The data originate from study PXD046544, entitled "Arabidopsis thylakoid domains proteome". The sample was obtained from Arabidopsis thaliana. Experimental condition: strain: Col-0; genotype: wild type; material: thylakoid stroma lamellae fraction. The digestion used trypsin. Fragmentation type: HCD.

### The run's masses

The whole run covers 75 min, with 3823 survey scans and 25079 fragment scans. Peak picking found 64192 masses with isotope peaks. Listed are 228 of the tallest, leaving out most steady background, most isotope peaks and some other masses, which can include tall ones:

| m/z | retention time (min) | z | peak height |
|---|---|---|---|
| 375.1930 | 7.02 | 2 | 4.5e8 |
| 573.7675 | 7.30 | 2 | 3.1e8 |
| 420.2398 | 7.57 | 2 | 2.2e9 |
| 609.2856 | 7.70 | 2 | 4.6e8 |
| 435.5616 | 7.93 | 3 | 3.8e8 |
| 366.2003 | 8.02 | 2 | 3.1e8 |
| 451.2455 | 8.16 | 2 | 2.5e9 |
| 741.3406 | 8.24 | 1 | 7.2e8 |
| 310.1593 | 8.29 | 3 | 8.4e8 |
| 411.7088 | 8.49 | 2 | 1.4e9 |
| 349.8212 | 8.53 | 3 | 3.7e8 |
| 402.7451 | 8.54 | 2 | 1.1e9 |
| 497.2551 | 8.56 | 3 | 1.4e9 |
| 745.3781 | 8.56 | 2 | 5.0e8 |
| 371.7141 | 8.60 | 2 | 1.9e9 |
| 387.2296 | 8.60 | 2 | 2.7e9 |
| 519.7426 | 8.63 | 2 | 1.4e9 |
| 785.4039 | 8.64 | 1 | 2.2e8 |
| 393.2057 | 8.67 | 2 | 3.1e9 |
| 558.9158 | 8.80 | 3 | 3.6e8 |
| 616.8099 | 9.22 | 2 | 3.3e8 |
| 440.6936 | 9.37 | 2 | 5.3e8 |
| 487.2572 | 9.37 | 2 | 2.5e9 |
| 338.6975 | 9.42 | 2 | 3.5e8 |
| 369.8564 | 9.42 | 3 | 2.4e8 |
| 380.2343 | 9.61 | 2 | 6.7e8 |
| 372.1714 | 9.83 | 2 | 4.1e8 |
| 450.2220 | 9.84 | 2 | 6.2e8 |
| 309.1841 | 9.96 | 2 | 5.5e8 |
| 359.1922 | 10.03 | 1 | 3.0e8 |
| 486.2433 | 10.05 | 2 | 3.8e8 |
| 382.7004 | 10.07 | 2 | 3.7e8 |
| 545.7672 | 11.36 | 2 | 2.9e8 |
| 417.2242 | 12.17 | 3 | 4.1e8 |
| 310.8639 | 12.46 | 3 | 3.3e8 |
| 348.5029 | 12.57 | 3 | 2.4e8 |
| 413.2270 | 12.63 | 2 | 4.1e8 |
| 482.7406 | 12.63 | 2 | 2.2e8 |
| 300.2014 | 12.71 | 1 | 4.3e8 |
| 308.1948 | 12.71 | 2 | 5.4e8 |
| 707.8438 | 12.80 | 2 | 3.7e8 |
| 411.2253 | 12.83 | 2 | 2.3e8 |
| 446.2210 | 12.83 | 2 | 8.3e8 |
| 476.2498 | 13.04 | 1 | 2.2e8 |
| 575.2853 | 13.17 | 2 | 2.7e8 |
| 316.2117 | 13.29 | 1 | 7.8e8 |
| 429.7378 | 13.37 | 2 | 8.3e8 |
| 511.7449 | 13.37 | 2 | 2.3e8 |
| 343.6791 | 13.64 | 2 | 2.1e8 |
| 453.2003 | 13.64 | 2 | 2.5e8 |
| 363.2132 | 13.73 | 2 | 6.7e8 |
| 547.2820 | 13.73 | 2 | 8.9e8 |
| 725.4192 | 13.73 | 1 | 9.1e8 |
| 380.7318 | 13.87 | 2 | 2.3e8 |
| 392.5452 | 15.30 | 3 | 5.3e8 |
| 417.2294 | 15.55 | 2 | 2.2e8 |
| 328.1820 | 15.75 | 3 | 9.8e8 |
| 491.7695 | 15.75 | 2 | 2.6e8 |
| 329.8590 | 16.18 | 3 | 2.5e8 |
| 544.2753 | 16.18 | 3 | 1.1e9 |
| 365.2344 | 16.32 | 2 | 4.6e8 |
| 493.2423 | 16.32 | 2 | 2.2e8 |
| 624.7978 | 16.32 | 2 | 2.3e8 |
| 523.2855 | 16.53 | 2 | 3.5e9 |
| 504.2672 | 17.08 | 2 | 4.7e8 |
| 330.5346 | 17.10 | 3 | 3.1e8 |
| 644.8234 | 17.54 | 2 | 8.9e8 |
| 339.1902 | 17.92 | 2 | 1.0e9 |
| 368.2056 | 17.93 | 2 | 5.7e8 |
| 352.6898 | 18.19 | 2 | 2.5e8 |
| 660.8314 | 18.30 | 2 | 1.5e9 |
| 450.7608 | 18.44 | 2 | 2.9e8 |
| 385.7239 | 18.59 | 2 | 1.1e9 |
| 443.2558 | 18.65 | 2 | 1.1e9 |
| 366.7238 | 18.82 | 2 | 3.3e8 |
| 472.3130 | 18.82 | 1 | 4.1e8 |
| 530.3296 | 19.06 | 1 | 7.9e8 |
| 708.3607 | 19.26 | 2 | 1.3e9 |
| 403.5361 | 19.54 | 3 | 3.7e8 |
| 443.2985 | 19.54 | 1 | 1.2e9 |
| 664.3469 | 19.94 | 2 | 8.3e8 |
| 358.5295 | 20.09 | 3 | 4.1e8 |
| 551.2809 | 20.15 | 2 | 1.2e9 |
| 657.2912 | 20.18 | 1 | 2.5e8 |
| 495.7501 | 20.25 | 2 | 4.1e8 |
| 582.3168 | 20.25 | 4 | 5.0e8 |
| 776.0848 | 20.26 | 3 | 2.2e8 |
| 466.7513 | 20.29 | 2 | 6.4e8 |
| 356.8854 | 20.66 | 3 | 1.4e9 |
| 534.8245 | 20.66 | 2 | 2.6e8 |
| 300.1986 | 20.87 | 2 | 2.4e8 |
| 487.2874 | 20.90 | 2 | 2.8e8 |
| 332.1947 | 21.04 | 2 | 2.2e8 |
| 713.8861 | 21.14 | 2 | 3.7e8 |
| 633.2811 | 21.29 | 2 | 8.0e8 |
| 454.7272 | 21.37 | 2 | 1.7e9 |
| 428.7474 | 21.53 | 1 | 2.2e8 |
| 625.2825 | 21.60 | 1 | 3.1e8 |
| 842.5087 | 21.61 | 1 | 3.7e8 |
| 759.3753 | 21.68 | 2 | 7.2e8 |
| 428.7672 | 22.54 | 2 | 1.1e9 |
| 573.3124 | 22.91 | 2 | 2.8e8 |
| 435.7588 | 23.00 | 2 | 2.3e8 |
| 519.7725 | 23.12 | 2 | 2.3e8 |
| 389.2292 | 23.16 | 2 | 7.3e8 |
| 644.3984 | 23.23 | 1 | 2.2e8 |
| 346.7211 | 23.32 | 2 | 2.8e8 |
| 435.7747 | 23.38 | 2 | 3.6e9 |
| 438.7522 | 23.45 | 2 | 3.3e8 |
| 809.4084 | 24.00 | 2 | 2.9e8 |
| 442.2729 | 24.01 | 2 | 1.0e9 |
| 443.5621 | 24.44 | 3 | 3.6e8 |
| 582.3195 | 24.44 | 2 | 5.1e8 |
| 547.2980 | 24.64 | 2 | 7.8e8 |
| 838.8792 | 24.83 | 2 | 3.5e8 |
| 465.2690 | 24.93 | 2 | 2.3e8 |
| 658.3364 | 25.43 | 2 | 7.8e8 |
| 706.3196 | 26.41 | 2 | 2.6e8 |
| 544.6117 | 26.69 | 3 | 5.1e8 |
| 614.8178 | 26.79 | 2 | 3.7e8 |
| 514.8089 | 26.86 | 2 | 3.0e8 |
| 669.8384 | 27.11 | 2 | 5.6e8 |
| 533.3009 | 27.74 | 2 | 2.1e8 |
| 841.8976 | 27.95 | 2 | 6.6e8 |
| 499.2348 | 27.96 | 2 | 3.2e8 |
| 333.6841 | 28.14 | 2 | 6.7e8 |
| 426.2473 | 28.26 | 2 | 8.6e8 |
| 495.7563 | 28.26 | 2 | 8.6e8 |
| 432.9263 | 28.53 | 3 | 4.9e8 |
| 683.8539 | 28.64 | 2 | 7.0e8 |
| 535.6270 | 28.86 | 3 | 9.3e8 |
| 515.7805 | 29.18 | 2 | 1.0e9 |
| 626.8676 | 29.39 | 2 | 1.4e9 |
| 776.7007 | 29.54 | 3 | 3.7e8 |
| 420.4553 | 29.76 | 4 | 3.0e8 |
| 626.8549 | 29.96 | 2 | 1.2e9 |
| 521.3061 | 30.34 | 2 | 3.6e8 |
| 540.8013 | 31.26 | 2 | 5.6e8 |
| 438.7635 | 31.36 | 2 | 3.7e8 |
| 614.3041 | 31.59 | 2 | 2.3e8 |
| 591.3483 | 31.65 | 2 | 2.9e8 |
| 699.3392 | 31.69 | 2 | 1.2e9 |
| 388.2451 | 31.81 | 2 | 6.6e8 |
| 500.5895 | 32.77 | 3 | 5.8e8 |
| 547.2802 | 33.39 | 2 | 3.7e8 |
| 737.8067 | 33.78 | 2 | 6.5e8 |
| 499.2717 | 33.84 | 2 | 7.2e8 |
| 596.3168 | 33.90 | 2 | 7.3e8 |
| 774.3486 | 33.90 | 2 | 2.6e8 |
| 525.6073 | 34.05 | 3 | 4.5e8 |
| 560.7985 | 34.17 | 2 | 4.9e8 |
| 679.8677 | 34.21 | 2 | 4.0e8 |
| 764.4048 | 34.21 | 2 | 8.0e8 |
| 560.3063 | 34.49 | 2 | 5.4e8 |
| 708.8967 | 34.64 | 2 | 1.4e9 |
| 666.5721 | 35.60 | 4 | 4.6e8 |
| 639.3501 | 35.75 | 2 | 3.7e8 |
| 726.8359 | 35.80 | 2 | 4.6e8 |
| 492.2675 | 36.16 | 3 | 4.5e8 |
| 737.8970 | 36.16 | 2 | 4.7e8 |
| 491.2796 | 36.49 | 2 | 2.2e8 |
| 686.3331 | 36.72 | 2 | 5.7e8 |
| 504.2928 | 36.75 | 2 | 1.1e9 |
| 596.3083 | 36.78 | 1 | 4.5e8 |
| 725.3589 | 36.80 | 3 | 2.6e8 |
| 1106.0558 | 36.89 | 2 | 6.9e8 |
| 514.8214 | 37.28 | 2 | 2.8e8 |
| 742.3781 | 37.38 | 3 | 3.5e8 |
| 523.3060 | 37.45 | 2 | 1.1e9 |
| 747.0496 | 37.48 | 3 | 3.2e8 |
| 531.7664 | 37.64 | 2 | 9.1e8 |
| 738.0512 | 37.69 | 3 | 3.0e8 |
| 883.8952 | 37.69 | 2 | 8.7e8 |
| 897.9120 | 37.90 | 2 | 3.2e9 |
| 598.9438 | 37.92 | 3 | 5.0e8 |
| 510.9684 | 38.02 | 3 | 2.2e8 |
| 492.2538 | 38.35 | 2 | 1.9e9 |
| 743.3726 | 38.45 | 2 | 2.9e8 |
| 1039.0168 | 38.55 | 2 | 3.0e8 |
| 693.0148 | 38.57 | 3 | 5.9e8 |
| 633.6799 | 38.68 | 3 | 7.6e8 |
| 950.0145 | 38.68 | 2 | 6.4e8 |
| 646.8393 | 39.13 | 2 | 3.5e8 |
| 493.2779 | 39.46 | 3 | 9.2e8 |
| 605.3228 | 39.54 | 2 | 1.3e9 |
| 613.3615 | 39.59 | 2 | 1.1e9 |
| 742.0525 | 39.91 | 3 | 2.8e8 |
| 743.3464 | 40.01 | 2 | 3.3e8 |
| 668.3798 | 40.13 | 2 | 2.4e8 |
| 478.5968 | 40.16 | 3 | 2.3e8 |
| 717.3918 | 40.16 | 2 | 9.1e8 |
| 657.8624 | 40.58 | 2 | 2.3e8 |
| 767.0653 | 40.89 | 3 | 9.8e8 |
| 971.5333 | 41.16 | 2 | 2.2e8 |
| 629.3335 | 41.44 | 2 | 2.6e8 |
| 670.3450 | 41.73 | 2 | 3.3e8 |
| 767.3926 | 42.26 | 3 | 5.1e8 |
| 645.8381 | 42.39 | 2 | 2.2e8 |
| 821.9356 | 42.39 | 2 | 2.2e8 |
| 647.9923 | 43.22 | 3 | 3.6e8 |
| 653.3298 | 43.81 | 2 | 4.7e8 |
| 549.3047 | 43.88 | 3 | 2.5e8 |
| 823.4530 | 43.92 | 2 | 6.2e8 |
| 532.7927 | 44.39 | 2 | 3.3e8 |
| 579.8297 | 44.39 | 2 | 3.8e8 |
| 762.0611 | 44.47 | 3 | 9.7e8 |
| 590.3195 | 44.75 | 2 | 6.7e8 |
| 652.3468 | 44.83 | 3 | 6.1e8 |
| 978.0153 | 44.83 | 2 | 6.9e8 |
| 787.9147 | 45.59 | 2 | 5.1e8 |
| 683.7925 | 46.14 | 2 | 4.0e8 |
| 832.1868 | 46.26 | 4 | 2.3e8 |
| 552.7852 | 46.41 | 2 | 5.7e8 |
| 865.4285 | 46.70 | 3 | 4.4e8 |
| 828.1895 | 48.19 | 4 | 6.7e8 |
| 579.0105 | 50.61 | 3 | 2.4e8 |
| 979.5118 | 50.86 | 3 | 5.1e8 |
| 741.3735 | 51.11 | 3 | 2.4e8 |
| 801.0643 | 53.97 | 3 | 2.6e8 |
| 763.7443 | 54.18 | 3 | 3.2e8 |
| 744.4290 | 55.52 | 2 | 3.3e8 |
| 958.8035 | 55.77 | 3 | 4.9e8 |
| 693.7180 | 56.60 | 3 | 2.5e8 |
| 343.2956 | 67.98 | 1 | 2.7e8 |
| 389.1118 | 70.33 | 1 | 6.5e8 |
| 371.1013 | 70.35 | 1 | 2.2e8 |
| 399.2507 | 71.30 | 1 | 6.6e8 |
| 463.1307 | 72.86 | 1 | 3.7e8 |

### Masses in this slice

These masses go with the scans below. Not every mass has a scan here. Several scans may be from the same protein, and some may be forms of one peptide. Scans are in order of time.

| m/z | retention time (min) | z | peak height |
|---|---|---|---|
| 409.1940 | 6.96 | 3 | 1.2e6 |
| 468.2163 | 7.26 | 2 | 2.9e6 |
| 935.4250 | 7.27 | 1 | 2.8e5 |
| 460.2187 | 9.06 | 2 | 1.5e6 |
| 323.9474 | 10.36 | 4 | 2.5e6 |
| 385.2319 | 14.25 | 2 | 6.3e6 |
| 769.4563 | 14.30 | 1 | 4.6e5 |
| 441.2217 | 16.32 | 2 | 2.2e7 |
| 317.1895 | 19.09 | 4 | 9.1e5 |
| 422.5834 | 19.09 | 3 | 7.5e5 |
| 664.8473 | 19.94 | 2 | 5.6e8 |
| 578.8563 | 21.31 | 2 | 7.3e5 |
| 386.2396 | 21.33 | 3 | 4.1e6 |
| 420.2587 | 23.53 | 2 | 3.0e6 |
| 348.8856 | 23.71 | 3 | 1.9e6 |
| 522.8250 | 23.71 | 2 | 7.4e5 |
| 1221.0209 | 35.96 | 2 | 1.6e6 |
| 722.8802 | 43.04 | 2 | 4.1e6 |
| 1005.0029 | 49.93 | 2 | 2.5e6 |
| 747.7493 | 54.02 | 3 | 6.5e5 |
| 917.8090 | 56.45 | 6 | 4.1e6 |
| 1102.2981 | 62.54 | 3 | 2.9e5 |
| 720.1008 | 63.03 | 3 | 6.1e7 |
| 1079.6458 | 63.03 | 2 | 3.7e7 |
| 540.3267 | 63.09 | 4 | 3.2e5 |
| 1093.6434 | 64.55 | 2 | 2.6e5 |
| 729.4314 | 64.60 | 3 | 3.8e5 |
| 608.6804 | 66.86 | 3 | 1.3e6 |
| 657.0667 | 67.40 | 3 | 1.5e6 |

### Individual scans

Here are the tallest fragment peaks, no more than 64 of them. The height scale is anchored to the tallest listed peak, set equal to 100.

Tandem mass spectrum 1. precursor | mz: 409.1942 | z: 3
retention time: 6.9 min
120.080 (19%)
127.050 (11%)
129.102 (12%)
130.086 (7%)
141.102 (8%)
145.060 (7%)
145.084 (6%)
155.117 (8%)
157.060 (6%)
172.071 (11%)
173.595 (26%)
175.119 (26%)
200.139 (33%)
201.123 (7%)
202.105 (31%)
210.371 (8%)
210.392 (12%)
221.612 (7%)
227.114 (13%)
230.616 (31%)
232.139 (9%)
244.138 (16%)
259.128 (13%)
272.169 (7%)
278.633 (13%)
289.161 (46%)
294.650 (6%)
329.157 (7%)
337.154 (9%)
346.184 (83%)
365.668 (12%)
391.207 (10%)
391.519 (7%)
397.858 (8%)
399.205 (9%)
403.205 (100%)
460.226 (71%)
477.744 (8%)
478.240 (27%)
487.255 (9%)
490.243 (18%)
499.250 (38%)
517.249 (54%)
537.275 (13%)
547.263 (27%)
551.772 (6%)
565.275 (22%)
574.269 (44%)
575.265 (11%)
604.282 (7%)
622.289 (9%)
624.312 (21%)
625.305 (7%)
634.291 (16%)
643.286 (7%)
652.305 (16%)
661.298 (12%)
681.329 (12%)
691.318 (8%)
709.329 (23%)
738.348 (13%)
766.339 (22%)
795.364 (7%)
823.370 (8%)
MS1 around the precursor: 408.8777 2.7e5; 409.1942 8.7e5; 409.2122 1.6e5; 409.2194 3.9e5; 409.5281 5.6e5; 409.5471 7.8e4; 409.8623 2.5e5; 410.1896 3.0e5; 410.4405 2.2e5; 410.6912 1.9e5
Labelled peaks: 175.119 is y1+ +R, 289.161 is y2+ +N, 145.084 is y2++, 346.184 is y3+ +G, 173.595 is y3++, 403.205 is y4+ +G, 202.105 is y4++, 460.226 is y5+ +G, 230.616 is y5++, 823.370 is b7+, 329.157 is y3-NH3+, 547.263 is y10-NH3++, 172.071 is int GGG
Top candidate: DVYMTRGGGNR, 0.45; another sequence or form, 0.55

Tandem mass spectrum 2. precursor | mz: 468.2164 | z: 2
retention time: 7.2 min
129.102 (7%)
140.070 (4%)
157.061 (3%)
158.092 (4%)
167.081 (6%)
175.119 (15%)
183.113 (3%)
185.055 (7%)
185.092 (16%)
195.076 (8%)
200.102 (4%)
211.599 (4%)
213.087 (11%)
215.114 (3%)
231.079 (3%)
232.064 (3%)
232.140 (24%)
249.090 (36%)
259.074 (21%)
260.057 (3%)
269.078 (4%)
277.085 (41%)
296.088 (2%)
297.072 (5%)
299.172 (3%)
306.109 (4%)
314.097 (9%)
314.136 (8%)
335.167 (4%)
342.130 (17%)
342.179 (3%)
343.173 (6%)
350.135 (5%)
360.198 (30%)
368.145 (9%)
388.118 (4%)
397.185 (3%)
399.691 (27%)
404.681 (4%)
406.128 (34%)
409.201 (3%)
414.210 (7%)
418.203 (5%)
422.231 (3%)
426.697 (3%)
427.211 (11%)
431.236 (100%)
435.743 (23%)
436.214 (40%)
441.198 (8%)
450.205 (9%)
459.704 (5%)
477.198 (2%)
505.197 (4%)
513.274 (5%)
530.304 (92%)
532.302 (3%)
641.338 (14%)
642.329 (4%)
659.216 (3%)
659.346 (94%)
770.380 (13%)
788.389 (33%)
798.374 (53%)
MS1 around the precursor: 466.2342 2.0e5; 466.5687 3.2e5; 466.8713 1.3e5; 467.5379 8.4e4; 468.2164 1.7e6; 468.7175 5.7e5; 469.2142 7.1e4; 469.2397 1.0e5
Labelled peaks: 175.119 is y1+ +R, 232.140 is y2+ +G, 360.198 is y3+ +Q, 431.236 is y4+ +A, 530.304 is y5+ +V, 659.346 is y6+ +E, 788.389 is y7+ +E, 277.085 is b2+ +M[+15.9949]E, 406.128 is b3+ +E, 505.197 is b4+ +V, 158.092 is y1-NH3+, 215.114 is y2-NH3+, 343.173 is y3-NH3+, 414.210 is y4-NH3+, 513.274 is y5-NH3+, 641.338 is y6-H2O+, 770.380 is y7-H2O+, 213.087 is b2-CH4SO+, 259.074 is b2-H2O+, 342.130 is b3-CH4SO+, 388.118 is b3-H2O+, 441.198 is b4-CH4SO+, 249.090 is a2+, 477.198 is a4+, 436.214 is p-CH4SO++, 459.704 is p-NH3++, 200.102 is int AQ, 299.172 is int VAQ
Top candidate: M[+15.9949]EEVAQGR, 0.99

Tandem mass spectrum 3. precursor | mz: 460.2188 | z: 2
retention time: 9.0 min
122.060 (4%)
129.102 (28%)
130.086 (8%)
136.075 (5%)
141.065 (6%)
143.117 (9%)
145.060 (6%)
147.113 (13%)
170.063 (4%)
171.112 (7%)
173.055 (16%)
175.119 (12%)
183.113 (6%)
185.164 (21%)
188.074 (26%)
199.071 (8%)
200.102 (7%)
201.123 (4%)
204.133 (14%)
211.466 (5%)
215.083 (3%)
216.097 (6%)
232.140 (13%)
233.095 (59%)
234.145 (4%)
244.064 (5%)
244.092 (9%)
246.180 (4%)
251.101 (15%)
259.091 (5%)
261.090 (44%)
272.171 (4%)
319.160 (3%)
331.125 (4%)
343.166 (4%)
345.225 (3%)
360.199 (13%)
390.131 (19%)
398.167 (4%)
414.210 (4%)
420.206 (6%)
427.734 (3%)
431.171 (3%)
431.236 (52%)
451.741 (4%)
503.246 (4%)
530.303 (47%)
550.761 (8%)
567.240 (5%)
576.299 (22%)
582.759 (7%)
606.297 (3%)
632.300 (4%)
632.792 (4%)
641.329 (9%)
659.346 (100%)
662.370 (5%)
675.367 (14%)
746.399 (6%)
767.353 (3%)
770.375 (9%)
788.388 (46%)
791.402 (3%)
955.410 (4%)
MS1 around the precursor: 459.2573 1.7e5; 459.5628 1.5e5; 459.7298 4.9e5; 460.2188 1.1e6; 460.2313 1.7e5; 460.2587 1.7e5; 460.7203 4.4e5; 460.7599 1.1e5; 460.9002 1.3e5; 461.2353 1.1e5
Compared with scan 2, the neutral mass is about 16.00 Da lighter. Recurring here: scan 2's y1+, y2+, y3+, y4+, y5+, y6+ and y7+. Shifted by that mass: that scan's b2+ to 261.090, b3+ to 390.131.
Labelled peaks: 175.119 is y1+ +R, 232.140 is y2+ +G, 360.199 is y3+ +Q, 431.236 is y4+ +A, 530.303 is y5+ +V, 659.346 is y6+ +E, 788.388 is y7+ +E, 261.090 is b2+ +ME, 390.131 is b3+ +E, 414.210 is y4-NH3+, 641.329 is y6-H2O+, 770.375 is y7-H2O+, 233.095 is a2+, 143.117 is int VA-CO, 171.112 is int VA, 200.102 is int AQ, 259.091 is int EE
Top candidate: MEEVAQGR, 0.99

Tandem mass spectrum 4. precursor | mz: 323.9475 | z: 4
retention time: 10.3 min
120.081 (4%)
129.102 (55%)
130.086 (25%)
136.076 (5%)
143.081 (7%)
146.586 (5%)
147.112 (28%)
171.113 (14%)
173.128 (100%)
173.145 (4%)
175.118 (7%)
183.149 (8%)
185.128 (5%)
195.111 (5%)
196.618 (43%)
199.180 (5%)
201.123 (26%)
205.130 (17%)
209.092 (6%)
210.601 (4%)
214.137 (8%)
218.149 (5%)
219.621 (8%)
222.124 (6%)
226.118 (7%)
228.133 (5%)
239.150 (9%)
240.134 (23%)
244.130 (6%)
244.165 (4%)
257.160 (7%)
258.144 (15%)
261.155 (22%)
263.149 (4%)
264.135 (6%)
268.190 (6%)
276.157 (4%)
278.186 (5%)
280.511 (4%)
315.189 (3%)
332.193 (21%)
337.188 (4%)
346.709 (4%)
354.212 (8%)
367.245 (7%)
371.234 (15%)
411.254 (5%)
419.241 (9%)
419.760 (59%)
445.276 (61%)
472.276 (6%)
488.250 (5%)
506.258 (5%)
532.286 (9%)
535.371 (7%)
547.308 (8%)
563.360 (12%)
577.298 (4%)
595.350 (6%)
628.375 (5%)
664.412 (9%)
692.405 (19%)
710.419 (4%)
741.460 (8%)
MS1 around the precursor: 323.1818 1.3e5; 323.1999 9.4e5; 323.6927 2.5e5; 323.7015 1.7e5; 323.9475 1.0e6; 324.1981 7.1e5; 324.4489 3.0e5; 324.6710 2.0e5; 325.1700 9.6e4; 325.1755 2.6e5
Labelled peaks: 147.112 is y1+ +K, 276.157 is y2+ +E, 472.276 is y4+ +PV, 628.375 is y5+ +R, 741.460 is y6+ +L, 371.234 is y6++, 419.760 is y7++ +P, 257.160 is b2+ +KQ, 354.212 is b3+ +P, 228.133 is b4++ +T, 411.254 is b7++ +PLR, 129.102 is y1-H2O+, 130.086 is y1-NH3+, 258.144 is y2-H2O+, 239.150 is b2-H2O+, 240.134 is b2-NH3+, 337.188 is b3-NH3+, 219.621 is b4-NH3++, 367.245 is int PLR, 692.405 is int PLRPVE
Top candidate: KQPTPLRPVEK, 0.99

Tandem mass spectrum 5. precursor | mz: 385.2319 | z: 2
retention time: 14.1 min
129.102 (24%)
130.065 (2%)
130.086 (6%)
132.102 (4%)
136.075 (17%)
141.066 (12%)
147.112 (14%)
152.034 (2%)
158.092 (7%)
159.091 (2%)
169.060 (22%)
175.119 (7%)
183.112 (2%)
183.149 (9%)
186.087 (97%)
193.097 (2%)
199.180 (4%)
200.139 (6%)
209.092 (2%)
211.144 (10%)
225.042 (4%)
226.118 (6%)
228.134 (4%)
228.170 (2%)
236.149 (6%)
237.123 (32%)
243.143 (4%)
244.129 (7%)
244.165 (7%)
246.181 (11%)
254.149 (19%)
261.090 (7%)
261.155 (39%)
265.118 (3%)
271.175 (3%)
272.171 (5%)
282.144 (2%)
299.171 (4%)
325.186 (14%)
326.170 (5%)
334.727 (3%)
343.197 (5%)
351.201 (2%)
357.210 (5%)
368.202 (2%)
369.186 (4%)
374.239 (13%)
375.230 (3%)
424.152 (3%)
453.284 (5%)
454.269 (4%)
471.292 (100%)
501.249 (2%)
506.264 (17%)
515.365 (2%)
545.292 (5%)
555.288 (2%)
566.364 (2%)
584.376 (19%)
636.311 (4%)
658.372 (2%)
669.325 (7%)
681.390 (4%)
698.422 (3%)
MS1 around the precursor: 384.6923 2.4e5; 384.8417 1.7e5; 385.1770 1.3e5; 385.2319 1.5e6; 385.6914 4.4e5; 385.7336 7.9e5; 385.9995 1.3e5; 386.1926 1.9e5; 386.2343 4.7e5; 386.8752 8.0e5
Labelled peaks: 147.112 is y1+ +K, 261.155 is y2+ +N, 374.239 is y3+ +L, 471.292 is y4+ +P, 236.149 is y4++, 584.376 is y5+ +I, 698.422 is y6+ +N, 186.087 is b2+ +AN, 299.171 is b3+ +I, 129.102 is y1-H2O+, 130.086 is y1-NH3+, 243.143 is y2-H2O+, 244.129 is y2-NH3+, 357.210 is y3-NH3+, 453.284 is y4-H2O+, 454.269 is y4-NH3+, 681.390 is y6-NH3+, 169.060 is b2-NH3+, 282.144 is b3-NH3+, 158.092 is a2+, 271.175 is a3+, 183.149 is int IP-CO, 200.139 is int NI-CO, 211.144 is int IP, 228.134 is int NI, 325.186 is int NIP
Top candidate: ANIPLNK, 0.99

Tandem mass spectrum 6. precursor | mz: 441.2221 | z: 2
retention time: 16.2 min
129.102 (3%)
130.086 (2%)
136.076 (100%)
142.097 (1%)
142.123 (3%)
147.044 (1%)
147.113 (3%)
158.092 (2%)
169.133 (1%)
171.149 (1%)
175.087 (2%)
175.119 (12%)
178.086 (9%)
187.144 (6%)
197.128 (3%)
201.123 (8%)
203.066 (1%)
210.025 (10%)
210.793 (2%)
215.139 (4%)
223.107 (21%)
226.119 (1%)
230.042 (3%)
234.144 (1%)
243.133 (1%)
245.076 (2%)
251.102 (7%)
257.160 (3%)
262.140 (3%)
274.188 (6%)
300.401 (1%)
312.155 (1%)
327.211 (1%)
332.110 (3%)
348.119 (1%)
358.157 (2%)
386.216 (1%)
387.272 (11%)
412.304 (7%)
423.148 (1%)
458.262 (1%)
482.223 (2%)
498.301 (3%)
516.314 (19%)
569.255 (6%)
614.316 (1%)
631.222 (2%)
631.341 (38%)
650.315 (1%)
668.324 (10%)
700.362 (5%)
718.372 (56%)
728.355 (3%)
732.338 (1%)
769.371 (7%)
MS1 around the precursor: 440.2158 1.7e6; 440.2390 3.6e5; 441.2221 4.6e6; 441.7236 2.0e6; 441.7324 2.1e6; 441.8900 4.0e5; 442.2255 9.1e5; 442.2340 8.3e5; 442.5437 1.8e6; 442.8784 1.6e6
Labelled peaks: 175.119 is y1+ +R, 274.188 is y2+ +V, 387.272 is y3+ +I, 516.314 is y4+ +E, 631.341 is y5+ +D, 718.372 is y6+ +S, 251.102 is b2+ +YS, 158.092 is y1-NH3+, 257.160 is y2-NH3+, 498.301 is y4-H2O+, 614.316 is y5-NH3+, 700.362 is y6-H2O+, 348.119 is b3-H2O+, 223.107 is a2+, 203.066 is int SD, 243.133 is int EI, 245.076 is int DE, 332.110 is int SDE, 136.076 is imm. Y
Top candidate: YSDEIVR, 0.99
Apparently also in the isolation window: ITVSGYDK (2+), giving 147.113 is y1+, 215.139 is b2+, 262.140 is y2+, 458.262 is b5+, 482.223 is y4+, 569.255 is y5+, 668.324 is y6+, 769.371 is y7+

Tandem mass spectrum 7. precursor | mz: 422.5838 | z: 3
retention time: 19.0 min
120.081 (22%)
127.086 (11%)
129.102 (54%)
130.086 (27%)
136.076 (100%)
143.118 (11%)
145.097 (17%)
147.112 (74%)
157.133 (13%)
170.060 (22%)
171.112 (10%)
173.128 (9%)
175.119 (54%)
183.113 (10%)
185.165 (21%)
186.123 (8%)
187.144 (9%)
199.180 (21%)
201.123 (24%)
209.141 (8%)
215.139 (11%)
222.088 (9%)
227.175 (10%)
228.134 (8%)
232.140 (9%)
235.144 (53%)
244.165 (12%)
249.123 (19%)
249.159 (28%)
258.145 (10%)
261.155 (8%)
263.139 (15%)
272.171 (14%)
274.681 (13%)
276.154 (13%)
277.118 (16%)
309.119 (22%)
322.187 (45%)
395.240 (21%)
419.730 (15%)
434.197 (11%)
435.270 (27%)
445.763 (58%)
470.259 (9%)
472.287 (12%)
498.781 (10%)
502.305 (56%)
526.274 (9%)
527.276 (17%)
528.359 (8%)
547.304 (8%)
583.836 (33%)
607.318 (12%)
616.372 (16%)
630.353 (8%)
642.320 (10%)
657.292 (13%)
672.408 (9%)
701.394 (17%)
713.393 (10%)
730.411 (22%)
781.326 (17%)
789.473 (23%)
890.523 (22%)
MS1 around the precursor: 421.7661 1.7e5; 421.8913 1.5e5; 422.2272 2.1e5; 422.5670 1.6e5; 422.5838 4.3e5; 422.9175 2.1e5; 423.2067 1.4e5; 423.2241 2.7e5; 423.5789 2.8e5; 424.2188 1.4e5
Labelled peaks: 175.119 is y1+ +R, 272.171 is y2+ +P, 528.359 is y4+ +KK, 789.473 is y7+ +GGF, 395.240 is y7++, 890.523 is y8+ +T, 445.763 is y8++, 502.305 is y9++ +L, 583.836 is y10++ +Y, 263.139 is b2+ +VY, 235.144 is a2+, 120.081 is imm. F, 136.076 is imm. Y
Top candidate: VYLTGGFKKPR, 0.99

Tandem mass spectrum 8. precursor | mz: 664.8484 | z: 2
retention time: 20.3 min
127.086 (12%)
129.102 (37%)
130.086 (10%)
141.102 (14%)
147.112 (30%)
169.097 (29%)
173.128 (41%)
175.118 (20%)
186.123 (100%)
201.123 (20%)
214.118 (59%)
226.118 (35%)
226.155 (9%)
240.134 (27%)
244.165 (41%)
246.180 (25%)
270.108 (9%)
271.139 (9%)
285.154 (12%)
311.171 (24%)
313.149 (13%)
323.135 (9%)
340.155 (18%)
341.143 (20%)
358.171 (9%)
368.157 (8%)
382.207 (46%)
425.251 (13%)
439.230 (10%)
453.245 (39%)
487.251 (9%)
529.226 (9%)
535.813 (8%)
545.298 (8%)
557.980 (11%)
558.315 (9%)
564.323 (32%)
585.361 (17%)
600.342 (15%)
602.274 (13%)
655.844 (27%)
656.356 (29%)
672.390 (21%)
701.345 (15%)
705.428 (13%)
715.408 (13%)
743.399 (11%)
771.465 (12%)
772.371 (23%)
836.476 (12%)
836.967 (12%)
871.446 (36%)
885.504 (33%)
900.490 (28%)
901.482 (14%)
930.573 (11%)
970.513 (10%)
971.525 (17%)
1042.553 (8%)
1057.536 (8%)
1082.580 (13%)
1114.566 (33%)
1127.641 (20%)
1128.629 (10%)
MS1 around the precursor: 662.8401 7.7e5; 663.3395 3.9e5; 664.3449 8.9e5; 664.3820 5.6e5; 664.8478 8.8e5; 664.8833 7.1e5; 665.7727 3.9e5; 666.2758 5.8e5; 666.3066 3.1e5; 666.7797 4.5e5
Labelled peaks: -
Top candidate: none found
A peptide near this m/z would explain some peaks: NVGSVVAVDQDPK (2+), giving 147.112 is y1+, 214.118 is b2+, 244.165 is y2+, 271.139 is b3+, 358.171 is b4+, 487.251 is y4+, 602.274 is y5+, 701.345 is y6+, 871.446 is y8+

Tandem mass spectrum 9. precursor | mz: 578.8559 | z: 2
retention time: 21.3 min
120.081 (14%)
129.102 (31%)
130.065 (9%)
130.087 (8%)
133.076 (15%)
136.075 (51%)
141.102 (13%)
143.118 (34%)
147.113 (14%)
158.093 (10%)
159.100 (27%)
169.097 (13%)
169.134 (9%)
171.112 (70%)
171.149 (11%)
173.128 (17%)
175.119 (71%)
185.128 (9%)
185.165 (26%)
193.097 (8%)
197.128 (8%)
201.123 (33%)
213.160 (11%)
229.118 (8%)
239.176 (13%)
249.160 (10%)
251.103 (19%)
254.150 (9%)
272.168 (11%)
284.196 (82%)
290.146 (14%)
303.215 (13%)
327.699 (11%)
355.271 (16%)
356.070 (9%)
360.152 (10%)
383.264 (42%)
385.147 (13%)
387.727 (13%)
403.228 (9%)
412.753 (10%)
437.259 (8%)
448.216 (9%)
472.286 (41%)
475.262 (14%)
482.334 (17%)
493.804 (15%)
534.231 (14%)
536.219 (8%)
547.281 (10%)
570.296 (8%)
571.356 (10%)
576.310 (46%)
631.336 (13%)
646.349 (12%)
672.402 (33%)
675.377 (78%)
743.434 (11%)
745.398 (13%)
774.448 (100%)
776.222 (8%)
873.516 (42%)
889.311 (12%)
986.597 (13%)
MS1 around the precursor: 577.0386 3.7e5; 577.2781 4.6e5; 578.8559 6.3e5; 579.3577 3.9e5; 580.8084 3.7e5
Labelled peaks: 147.113 is y1+ +K, 303.215 is y2+ +R, 646.349 is y5+ +DDL, 774.448 is y6+ +K, 387.727 is y6++, 873.516 is y7+ +V, 437.259 is y7++, 986.597 is y8+ +L, 493.804 is y8++, 171.112 is b2+ +AV, 284.196 is b3+ +L, 383.264 is b4+ +V, 129.102 is y1-H2O+, 130.087 is y1-NH3+, 143.118 is a2+, 355.271 is a4+
Top candidate: AVLVKDDLRK, 0.98

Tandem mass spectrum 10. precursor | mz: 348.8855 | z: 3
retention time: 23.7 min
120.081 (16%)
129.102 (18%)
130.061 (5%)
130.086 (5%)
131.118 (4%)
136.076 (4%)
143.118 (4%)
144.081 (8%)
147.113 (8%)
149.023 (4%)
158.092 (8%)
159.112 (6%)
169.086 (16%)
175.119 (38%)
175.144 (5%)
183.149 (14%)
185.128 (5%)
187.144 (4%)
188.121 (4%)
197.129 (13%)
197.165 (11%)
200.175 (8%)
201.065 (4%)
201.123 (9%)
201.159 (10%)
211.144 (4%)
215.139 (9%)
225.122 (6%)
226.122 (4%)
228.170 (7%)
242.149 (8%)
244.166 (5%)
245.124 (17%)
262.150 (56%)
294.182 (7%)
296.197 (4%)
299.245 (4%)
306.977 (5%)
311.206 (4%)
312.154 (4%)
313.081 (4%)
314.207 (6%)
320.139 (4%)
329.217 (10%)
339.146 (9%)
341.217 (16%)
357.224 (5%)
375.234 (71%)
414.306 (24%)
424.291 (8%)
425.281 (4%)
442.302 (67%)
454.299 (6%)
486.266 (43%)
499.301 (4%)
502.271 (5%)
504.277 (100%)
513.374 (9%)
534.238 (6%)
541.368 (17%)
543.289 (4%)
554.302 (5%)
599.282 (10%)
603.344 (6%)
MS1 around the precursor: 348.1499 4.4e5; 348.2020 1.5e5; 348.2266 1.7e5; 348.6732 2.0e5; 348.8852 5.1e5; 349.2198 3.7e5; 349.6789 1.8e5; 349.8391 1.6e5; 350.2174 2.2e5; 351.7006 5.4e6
Labelled peaks: 175.119 is y1+ +R, 262.150 is y2+ +S, 375.234 is y3+ +L, 188.121 is y3++, 504.277 is y4+ +E, 603.344 is y5+ +V, 228.170 is b2+ +KV, 329.217 is b3+ +T, 442.302 is b4+ +L, 541.368 is b5+ +V, 158.092 is y1-NH3+, 245.124 is y2-NH3+, 357.224 is y3-H2O+, 486.266 is y4-H2O+, 211.144 is b2-NH3+, 311.206 is b3-H2O+, 424.291 is b4-H2O+, 200.175 is a2+, 414.306 is a4+, 513.374 is a5+, 187.144 is int TL-CO, 197.129 is int TL-H2O, 201.123 is int VT, 215.139 is int TL, 296.197 is int VTL-H2O, 314.207 is int VTL
Top candidate: KVTLVELSR, 0.99

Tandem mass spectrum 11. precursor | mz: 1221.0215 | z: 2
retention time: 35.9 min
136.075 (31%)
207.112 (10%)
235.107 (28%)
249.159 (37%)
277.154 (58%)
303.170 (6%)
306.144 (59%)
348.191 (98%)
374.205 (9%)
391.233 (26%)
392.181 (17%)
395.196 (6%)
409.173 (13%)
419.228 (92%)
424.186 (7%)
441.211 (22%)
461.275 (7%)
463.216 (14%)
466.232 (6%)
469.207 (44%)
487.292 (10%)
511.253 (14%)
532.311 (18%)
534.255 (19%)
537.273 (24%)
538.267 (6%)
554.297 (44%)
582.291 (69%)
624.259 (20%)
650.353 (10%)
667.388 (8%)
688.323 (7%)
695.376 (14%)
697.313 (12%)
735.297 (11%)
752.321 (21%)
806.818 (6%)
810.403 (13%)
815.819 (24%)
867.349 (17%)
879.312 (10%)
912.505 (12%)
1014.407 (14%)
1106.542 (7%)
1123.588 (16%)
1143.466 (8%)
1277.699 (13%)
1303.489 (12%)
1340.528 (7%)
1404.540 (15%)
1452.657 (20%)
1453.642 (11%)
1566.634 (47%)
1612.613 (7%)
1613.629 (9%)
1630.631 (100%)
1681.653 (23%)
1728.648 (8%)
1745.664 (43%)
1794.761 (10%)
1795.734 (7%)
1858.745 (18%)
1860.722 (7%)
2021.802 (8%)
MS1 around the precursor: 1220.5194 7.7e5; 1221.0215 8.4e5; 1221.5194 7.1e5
Labelled peaks: 409.173 is y3+ +M[+15.9949]DK, 624.259 is y5+ +SQ, 752.321 is y6+ +Q, 867.349 is y7+ +D, 1014.407 is y8+ +F, 1143.466 is y9+ +E, 1303.489 is y10+ +C[+57.0215], 1404.540 is y11+ +T, 1630.631 is y13+ +PE, 815.819 is y13++, 1745.664 is y14+ +D, 1858.745 is y15+ +I, 2021.802 is y16+ +Y, 277.154 is b2+ +IY, 348.191 is b3+ +A, 419.228 is b4+ +A, 582.291 is b5+ +Y, 695.376 is b6+ +I, 810.403 is b7+ +D, 688.323 is y6-CH4SO+, 735.297 is y6-NH3+, 1566.634 is y13-CH4SO+, 1612.613 is y13-H2O+, 806.818 is y13-H2O++, 1681.653 is y14-CH4SO+, 1728.648 is y14-NH3+, 249.159 is a2+, 391.233 is a4+, 554.297 is a5+, 207.112 is int YA-CO, 235.107 is int YA, 306.144 is int YAA, 392.181 is int YID, 463.216 is int AYID, 469.207 is int YAAY, 136.075 is imm. Y, 1613.629 is y13-H2O+ isotope
Top candidate: IYAAYIDPETC[+57.0215]EFDQSQM[+15.9949]DK isolated at M+1, 0.99

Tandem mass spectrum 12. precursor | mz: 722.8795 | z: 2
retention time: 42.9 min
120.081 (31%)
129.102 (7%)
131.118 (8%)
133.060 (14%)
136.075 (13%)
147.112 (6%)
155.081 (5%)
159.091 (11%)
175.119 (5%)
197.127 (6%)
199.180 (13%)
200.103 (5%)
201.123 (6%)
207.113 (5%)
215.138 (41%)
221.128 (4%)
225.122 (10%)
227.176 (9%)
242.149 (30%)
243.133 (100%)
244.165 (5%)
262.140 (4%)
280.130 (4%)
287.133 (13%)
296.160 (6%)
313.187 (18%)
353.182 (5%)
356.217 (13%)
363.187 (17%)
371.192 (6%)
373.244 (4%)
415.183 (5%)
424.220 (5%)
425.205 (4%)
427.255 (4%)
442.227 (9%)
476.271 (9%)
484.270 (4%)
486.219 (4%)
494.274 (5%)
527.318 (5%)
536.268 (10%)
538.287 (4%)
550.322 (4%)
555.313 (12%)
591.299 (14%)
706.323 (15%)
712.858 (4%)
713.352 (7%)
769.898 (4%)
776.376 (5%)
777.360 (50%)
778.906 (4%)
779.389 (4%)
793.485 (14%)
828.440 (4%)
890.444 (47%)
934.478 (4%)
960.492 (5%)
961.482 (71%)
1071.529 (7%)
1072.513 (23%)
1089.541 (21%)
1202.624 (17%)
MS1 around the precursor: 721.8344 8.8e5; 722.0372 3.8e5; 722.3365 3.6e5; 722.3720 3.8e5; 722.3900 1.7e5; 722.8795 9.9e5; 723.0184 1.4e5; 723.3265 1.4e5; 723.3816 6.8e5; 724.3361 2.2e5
Labelled peaks: 147.112 is y1+ +K, 262.140 is y2+ +S[+27.9949], 363.187 is y3+ +T, 476.271 is y4+ +I, 591.299 is y5+ +D, 706.323 is y6+ +D, 777.360 is y7+ +A, 890.444 is y8+ +I, 961.482 is y9+ +A, 1089.541 is y10+ +Q, 1202.624 is y11+ +I, 243.133 is b2+ +LE, 356.217 is b3+ +I, 555.313 is b5+ +QA, 129.102 is y1-H2O+, 1071.529 is y10-H2O+, 1072.513 is y10-NH3+, 536.268 is y10-H2O++, 225.122 is b2-H2O+, 538.287 is b5-NH3+, 215.138 is a2+, 527.318 is a5+, 200.103 is int QA, 242.149 is int IQ, 313.187 is int IQA, 353.182 is int EIQ-H2O, 371.192 is int EIQ, 415.183 is int IADD, 442.227 is int EIQA
Top candidate: LEIQAIADDITS[+27.9949]K, 0.85; another sequence or form, 0.15

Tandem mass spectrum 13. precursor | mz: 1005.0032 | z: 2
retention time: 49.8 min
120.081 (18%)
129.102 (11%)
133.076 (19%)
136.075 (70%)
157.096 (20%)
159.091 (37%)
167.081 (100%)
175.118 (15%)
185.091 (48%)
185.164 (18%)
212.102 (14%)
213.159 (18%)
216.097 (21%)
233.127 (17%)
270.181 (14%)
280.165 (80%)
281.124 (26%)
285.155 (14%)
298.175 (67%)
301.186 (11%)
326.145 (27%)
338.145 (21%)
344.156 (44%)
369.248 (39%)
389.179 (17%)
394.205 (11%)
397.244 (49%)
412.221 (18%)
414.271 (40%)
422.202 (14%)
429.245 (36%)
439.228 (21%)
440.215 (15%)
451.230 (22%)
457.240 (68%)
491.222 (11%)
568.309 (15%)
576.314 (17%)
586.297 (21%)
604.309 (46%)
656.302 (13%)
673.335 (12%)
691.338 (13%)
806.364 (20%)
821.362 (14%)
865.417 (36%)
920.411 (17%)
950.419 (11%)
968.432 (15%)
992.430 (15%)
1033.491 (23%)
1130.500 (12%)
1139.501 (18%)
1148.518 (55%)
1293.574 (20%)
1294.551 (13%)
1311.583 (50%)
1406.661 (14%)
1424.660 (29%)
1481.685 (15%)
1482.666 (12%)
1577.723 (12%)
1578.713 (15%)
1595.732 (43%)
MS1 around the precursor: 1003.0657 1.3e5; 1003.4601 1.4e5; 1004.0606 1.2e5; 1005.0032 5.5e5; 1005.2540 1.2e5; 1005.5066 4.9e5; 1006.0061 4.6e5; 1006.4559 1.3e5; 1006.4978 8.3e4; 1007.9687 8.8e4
Labelled peaks: -
Top candidate: unassigned

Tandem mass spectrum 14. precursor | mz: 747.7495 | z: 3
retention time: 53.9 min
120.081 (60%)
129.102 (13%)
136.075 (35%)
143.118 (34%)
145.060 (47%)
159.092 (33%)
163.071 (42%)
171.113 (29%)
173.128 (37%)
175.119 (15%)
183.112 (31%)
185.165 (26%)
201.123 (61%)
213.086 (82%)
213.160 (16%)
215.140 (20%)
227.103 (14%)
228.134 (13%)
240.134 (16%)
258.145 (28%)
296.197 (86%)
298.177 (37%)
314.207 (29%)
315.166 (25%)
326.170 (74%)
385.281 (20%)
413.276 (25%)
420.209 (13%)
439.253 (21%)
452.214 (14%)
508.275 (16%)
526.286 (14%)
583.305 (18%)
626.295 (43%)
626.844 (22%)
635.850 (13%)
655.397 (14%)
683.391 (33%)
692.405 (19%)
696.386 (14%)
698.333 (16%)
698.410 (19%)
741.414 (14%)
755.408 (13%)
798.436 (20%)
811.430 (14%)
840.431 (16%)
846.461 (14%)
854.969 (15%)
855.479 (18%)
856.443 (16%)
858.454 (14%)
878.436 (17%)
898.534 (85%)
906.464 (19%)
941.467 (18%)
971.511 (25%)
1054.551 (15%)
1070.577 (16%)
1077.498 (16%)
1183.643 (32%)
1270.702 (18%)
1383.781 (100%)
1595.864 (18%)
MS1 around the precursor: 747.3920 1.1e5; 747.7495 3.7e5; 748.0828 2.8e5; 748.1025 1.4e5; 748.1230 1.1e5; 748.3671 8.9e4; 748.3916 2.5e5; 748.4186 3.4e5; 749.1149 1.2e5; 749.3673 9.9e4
Labelled peaks: 163.071 is y2+ +GS, 420.209 is y5+ +SGI, 858.454 is y9+, 201.123 is b2+ +VT, 314.207 is b3+ +L, 413.276 is b4+ +V, 655.397 is b6+ +EL, 898.534 is b8+ +SR, 1270.702 is b12+, 635.850 is b12++, 1383.781 is b13+ +L, 1595.864 is b15+ +PD, 798.436 is b15++, 854.969 is b16++ +I, 145.060 is y2-H2O+, 258.145 is y3-H2O+, 315.166 is y4-H2O+, 906.464 is y18-NH3++, 183.112 is b2-H2O+, 296.197 is b3-H2O+, 626.844 is b12-H2O++, 683.391 is b13-H2O++, 846.461 is b16-NH3++, 173.128 is a2+, 385.281 is a4+, 143.118 is int GI-CO, 171.113 is int GI, 185.165 is int LV-CO, 213.086 is int PD, 213.160 is int LV, 215.140 is int TL, 228.134 is int GIG, 298.177 is int SLP, 326.170 is int LPD, 439.253 is int LPDI, 526.286 is int PDILS, 583.305 is int PSTSLP
Top candidate: VTLVELSRPSTSLPDILSGIGS, 0.99

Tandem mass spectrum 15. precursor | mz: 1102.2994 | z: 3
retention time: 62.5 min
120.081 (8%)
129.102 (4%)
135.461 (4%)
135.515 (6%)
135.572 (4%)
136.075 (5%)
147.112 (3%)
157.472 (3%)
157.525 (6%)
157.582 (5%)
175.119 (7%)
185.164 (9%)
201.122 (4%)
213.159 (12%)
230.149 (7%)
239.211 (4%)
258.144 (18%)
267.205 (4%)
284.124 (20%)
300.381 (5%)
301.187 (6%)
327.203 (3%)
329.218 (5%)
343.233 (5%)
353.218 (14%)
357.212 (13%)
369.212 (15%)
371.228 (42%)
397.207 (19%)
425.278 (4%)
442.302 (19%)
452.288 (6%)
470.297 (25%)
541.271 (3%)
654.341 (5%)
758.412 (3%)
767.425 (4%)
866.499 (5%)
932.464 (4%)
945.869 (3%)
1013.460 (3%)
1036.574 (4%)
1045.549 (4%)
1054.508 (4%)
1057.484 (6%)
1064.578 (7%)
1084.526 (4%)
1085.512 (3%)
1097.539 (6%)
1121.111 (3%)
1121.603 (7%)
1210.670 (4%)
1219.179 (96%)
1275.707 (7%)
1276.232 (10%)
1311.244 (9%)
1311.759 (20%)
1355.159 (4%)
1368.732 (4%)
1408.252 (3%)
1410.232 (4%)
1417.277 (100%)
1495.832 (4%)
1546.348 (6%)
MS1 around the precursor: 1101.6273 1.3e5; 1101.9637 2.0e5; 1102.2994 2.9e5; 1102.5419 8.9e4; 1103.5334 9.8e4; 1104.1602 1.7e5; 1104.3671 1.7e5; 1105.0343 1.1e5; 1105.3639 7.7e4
Labelled peaks: 175.119 is y1+ +R, 1064.578 is y21++, 1121.111 is y22++ +I, 1219.179 is y24++ +PV, 1311.244 is y26++ +AI, 1417.277 is y28++ +PD, 213.159 is b2+ +IV, 371.228 is b4+ +TG, 470.297 is b5+ +V, 866.499 is b9+, 1210.670 is y24-NH3++, 353.218 is b4-H2O+, 452.288 is b5-H2O+, 185.164 is a2+, 343.233 is a4+, 442.302 is a5+, 201.122 is int VT, 258.144 is int VTG, 284.124 is int PDA, 357.212 is int VTGV, 397.207 is int PDAI, 1121.603 is y22++ isotope
Top candidate: IVTGVPDAIPVIGSPLVELLRGSASVGQSTLTR isolated at M+2, 0.90

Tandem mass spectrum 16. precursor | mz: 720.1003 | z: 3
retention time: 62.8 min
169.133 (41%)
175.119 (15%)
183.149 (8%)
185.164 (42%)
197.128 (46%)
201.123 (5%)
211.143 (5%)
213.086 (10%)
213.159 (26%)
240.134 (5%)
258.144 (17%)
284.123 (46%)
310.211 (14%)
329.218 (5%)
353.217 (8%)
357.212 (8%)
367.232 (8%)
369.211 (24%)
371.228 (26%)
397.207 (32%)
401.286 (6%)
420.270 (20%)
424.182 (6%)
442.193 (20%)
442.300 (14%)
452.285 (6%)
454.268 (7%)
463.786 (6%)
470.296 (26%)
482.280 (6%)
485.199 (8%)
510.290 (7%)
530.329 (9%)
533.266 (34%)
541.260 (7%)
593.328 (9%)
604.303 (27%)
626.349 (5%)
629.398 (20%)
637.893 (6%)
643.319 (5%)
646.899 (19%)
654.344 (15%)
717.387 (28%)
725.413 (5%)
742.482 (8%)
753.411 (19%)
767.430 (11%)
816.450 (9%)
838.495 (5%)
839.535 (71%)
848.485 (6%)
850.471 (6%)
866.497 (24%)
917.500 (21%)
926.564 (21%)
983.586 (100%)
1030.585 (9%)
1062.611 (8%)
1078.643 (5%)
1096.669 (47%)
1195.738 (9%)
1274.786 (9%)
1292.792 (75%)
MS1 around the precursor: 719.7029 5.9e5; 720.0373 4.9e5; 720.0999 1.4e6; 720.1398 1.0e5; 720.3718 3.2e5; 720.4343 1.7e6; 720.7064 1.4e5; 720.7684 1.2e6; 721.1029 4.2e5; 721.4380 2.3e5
Labelled peaks: 175.119 is y1+ +R, 401.286 is y3+ +LL, 530.329 is y4+ +E, 629.398 is y5+ +V, 742.482 is y6+ +L, 839.535 is y7+ +P, 420.270 is y7++, 926.564 is y8+ +S, 463.786 is y8++, 983.586 is y9+ +G, 1096.669 is y10+ +I, 1195.738 is y11+ +V, 1292.792 is y12+ +P, 646.899 is y12++, 213.159 is b2+ +IV, 371.228 is b4+ +TG, 470.296 is b5+ +V, 753.411 is b8+ +PDA, 866.497 is b9+ +I, 1062.611 is b11+ +PV, 1274.786 is y12-H2O+, 637.893 is y12-H2O++, 353.217 is b4-H2O+, 452.285 is b5-H2O+, 848.485 is b9-H2O+, 185.164 is a2+, 442.300 is a5+, 725.413 is a8+, 169.133 is int VP-CO, 183.149 is int IP-CO, 197.128 is int VP, 201.123 is int VT, 211.143 is int IP, 213.086 is int PD, 240.134 is int VTG-H2O, 258.144 is int VTG, 284.123 is int PDA, 310.211 is int IPV, 357.212 is int VTGV, 367.232 is int PVIG, 397.207 is int PDAI, 454.268 is int PVIGS, 593.328 is int PDAIPV
Top candidate: IVTGVPDAIPVIGSPLVELLR, 0.99

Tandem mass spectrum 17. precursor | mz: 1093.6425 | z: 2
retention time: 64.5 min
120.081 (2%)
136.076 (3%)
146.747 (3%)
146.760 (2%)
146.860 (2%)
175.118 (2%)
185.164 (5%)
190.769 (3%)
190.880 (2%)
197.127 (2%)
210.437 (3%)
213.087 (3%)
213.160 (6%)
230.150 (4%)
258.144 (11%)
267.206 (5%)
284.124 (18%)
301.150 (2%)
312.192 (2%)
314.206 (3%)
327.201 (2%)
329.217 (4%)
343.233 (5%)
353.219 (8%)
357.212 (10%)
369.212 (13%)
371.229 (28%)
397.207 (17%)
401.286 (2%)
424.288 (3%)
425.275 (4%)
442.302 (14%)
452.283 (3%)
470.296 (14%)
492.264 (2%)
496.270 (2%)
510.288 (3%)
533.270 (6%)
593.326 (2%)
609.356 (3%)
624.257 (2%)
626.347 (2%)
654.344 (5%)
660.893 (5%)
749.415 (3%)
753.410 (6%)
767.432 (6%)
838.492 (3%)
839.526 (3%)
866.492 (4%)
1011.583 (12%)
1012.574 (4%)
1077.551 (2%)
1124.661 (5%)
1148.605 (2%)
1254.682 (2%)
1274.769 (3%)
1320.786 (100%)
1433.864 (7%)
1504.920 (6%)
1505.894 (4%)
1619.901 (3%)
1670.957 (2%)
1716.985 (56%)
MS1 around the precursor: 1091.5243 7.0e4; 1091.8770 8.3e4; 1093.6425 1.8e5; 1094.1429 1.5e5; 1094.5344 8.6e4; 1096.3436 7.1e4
Compared with scan 16, this peptide measures about 27.99 Da heavier. Recurring here: scan 16's b2+, b4+, b5+, b8+, b9+, y1+, y3+ and y7+. Shifted by that mass, divided by the ion's charge: that scan's y9+ to 1011.583, y10+ to 1124.661, y12+ to 1320.786, y12++ to 660.893.
Labelled peaks: 175.118 is y1+ +R, 401.286 is y3+ +LL, 839.526 is y7+, 1011.583 is y9+ +GS[+27.9949], 1124.661 is y10+ +I, 1320.786 is y12+ +PV, 660.893 is y12++, 1433.864 is y13+ +I, 1504.920 is y14+ +A, 1716.985 is y16+ +PD, 213.160 is b2+ +IV, 314.206 is b3+ +T, 371.229 is b4+ +G, 470.296 is b5+ +V, 753.410 is b8+ +PDA, 866.492 is b9+ +I, 353.219 is b4-H2O+, 452.283 is b5-H2O+, 185.164 is a2+, 343.233 is a4+, 442.302 is a5+, 197.127 is int VP, 213.087 is int PD, 258.144 is int VTG, 284.124 is int PDA, 357.212 is int VTGV, 397.207 is int PDAI, 593.326 is int PDAIPV
Top candidate: IVTGVPDAIPVIGS[+27.9949]PLVELLR, 0.85; another sequence or form, 0.15

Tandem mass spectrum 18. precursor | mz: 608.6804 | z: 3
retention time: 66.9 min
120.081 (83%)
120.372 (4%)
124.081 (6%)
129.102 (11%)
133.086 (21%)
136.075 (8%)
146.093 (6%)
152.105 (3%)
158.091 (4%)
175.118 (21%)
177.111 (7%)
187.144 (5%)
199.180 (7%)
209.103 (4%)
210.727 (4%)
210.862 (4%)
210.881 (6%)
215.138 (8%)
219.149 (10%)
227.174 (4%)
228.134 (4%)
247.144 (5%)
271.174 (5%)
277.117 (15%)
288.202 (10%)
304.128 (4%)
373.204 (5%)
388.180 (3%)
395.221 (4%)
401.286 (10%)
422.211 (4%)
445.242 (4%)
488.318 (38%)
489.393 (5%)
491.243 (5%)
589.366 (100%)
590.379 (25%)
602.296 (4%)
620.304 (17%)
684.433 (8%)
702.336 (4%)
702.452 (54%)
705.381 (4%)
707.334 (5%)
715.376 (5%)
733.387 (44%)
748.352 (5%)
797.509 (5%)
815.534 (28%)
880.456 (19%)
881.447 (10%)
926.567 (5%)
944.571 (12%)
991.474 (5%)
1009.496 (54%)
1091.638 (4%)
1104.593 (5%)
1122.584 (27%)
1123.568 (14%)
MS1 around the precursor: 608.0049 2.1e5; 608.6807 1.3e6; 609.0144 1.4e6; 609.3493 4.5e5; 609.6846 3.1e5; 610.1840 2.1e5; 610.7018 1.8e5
Labelled peaks: 175.118 is y1+ +R, 288.202 is y2+ +I, 401.286 is y3+ +L, 488.318 is y4+ +S, 589.366 is y5+ +T, 702.452 is y6+ +L, 815.534 is y7+ +L, 944.571 is y8+ +E, 1091.638 is y9+ +F, 620.304 is b6+, 733.387 is b7+ +L, 880.456 is b8+ +F, 1009.496 is b9+ +E, 1122.584 is b10+ +L, 158.091 is y1-NH3+, 271.174 is y2-NH3+, 684.433 is y6-H2O+, 926.567 is y8-H2O+, 602.296 is b6-H2O+, 715.376 is b7-H2O+, 187.144 is int LT-CO, 199.180 is int LL-CO, 215.138 is int LT, 227.174 is int LL, 277.117 is int FE, 120.081 is imm. F
Top candidate: KGSAFELFELLTSLIR, 0.99

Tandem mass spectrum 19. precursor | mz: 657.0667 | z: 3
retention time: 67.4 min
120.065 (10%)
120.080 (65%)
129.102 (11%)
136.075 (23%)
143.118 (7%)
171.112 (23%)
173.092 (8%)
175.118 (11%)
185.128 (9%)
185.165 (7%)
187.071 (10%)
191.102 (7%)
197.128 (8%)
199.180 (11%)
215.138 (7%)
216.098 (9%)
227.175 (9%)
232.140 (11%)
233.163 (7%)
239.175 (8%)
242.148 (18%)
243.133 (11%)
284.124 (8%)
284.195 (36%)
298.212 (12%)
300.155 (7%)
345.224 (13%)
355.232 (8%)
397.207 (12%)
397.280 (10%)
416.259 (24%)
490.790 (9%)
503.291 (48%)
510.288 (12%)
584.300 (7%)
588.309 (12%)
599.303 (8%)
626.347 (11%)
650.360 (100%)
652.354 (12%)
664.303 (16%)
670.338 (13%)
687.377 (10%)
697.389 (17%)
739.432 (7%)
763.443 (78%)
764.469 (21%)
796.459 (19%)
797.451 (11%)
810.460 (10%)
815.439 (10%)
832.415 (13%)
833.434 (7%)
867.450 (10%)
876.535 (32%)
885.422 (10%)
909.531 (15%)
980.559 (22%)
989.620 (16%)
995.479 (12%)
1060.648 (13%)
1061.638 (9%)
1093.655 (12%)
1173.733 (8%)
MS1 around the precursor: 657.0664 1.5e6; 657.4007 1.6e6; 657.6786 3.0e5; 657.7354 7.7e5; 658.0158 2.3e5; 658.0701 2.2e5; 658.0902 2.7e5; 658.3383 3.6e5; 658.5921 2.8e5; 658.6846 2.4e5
Labelled peaks: 175.118 is y1+ +R, 232.140 is y2+ +G, 345.224 is y3+ +I, 416.259 is y4+ +A, 503.291 is y5+ +S, 650.360 is y6+ +F, 763.443 is y7+ +I, 876.535 is y8+ +L, 989.620 is y9+ +L, 1060.648 is y10+ +A, 1173.733 is y11+ +L, 171.112 is b2+ +VA, 284.195 is b3+ +L, 397.280 is b4+ +L, 697.389 is b8+, 796.459 is b9+ +V, 909.531 is b10+ +L, 1093.655 is b12+ +AL, 143.118 is a2+, 185.128 is int AL, 199.180 is int LL-CO, 227.175 is int LL, 242.148 is int LAG, 298.212 is int ALL, 355.232 is int LLAG, 120.080 is imm. F
Top candidate: VALLAGGDVLALLIFSAIGR, 0.99

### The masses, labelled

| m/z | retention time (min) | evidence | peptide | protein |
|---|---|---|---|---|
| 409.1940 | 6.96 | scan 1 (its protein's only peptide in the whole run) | DVYMTRGGGNR (only a guess) | hypothetical protein (A0A7G2FJ09), if the peptide is right (rests on one peptide) |
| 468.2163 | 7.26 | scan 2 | M[+15.9949]EEVAQGR | SPPA |
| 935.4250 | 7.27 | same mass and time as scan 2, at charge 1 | M[+15.9949]EEVAQGR | SPPA |
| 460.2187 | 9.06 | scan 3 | MEEVAQGR | SPPA |
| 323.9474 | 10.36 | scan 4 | KQPTPLRPVEK | ndhM |
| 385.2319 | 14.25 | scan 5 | ANIPLNK | SPPA |
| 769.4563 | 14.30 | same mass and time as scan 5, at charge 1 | ANIPLNK | SPPA |
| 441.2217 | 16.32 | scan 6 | YSDEIVR | RPL6 |
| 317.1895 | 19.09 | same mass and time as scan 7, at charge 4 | VYLTGGFKKPR | petB |
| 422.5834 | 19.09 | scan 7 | VYLTGGFKKPR | petB |
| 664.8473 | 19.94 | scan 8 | unassigned | - |
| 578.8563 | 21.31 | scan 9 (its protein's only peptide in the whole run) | AVLVKDDLRK | MGD2 (rests on one peptide) |
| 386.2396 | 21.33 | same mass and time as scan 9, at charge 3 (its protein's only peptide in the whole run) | AVLVKDDLRK | MGD2 (rests on one peptide) |
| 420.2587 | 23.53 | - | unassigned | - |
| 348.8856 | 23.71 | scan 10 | KVTLVELSR | SPPA |
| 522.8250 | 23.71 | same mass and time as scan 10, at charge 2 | KVTLVELSR | SPPA |
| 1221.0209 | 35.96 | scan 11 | IYAAYIDPETC[+57.0215]EFDQSQM[+15.9949]DK isolated at M+1 | ndhM |
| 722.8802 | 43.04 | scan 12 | LEIQAIADDITS[+27.9949]K | petB |
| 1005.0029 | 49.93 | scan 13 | unassigned | - |
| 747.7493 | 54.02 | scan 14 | VTLVELSRPSTSLPDILSGIGS | SPPA |
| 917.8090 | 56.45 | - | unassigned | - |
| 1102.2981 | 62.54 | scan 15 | IVTGVPDAIPVIGSPLVELLRGSASVGQSTLTR isolated at M+2 | petB |
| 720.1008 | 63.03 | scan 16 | IVTGVPDAIPVIGSPLVELLR | petB |
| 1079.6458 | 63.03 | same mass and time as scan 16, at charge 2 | IVTGVPDAIPVIGSPLVELLR | petB |
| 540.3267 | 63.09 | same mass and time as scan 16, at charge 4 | IVTGVPDAIPVIGSPLVELLR | petB |
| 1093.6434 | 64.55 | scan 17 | IVTGVPDAIPVIGS[+27.9949]PLVELLR | petB |
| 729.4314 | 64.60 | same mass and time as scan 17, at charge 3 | IVTGVPDAIPVIGS[+27.9949]PLVELLR | petB |
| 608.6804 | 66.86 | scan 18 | KGSAFELFELLTSLIR | T12C22.21 protein (Q9LPD7) |
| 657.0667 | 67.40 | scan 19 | VALLAGGDVLALLIFSAIGR | T12C22.21 protein (Q9LPD7) |

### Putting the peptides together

- Scans 2, 3, 5, 10 and 14: 4 peptides of Serine protease SPPA, chloroplastic (SPPA, Q9C9C0). These scans cover residues 556-563 and 593-622 of its 677 residues.
- Scans 4 and 11: 2 peptides of NAD(P)H-quinone oxidoreductase subunit M, chloroplastic (ndhM, Q2V2S7). These scans cover residues 63-73 and 99-118 of its 217 residues.
- Scans 7, 12, 15, 16 and 17: 4 peptides of Cytochrome b6 (petB, P56773). These scans cover residues 12-24, 104-114 and 150-182 of its 215 residues.
- Scans 18 and 19: 2 peptides of T12C22.21 protein (At1g44920, Q9LPD7). These scans cover residues 109-128 and 241-256 of its 258 residues.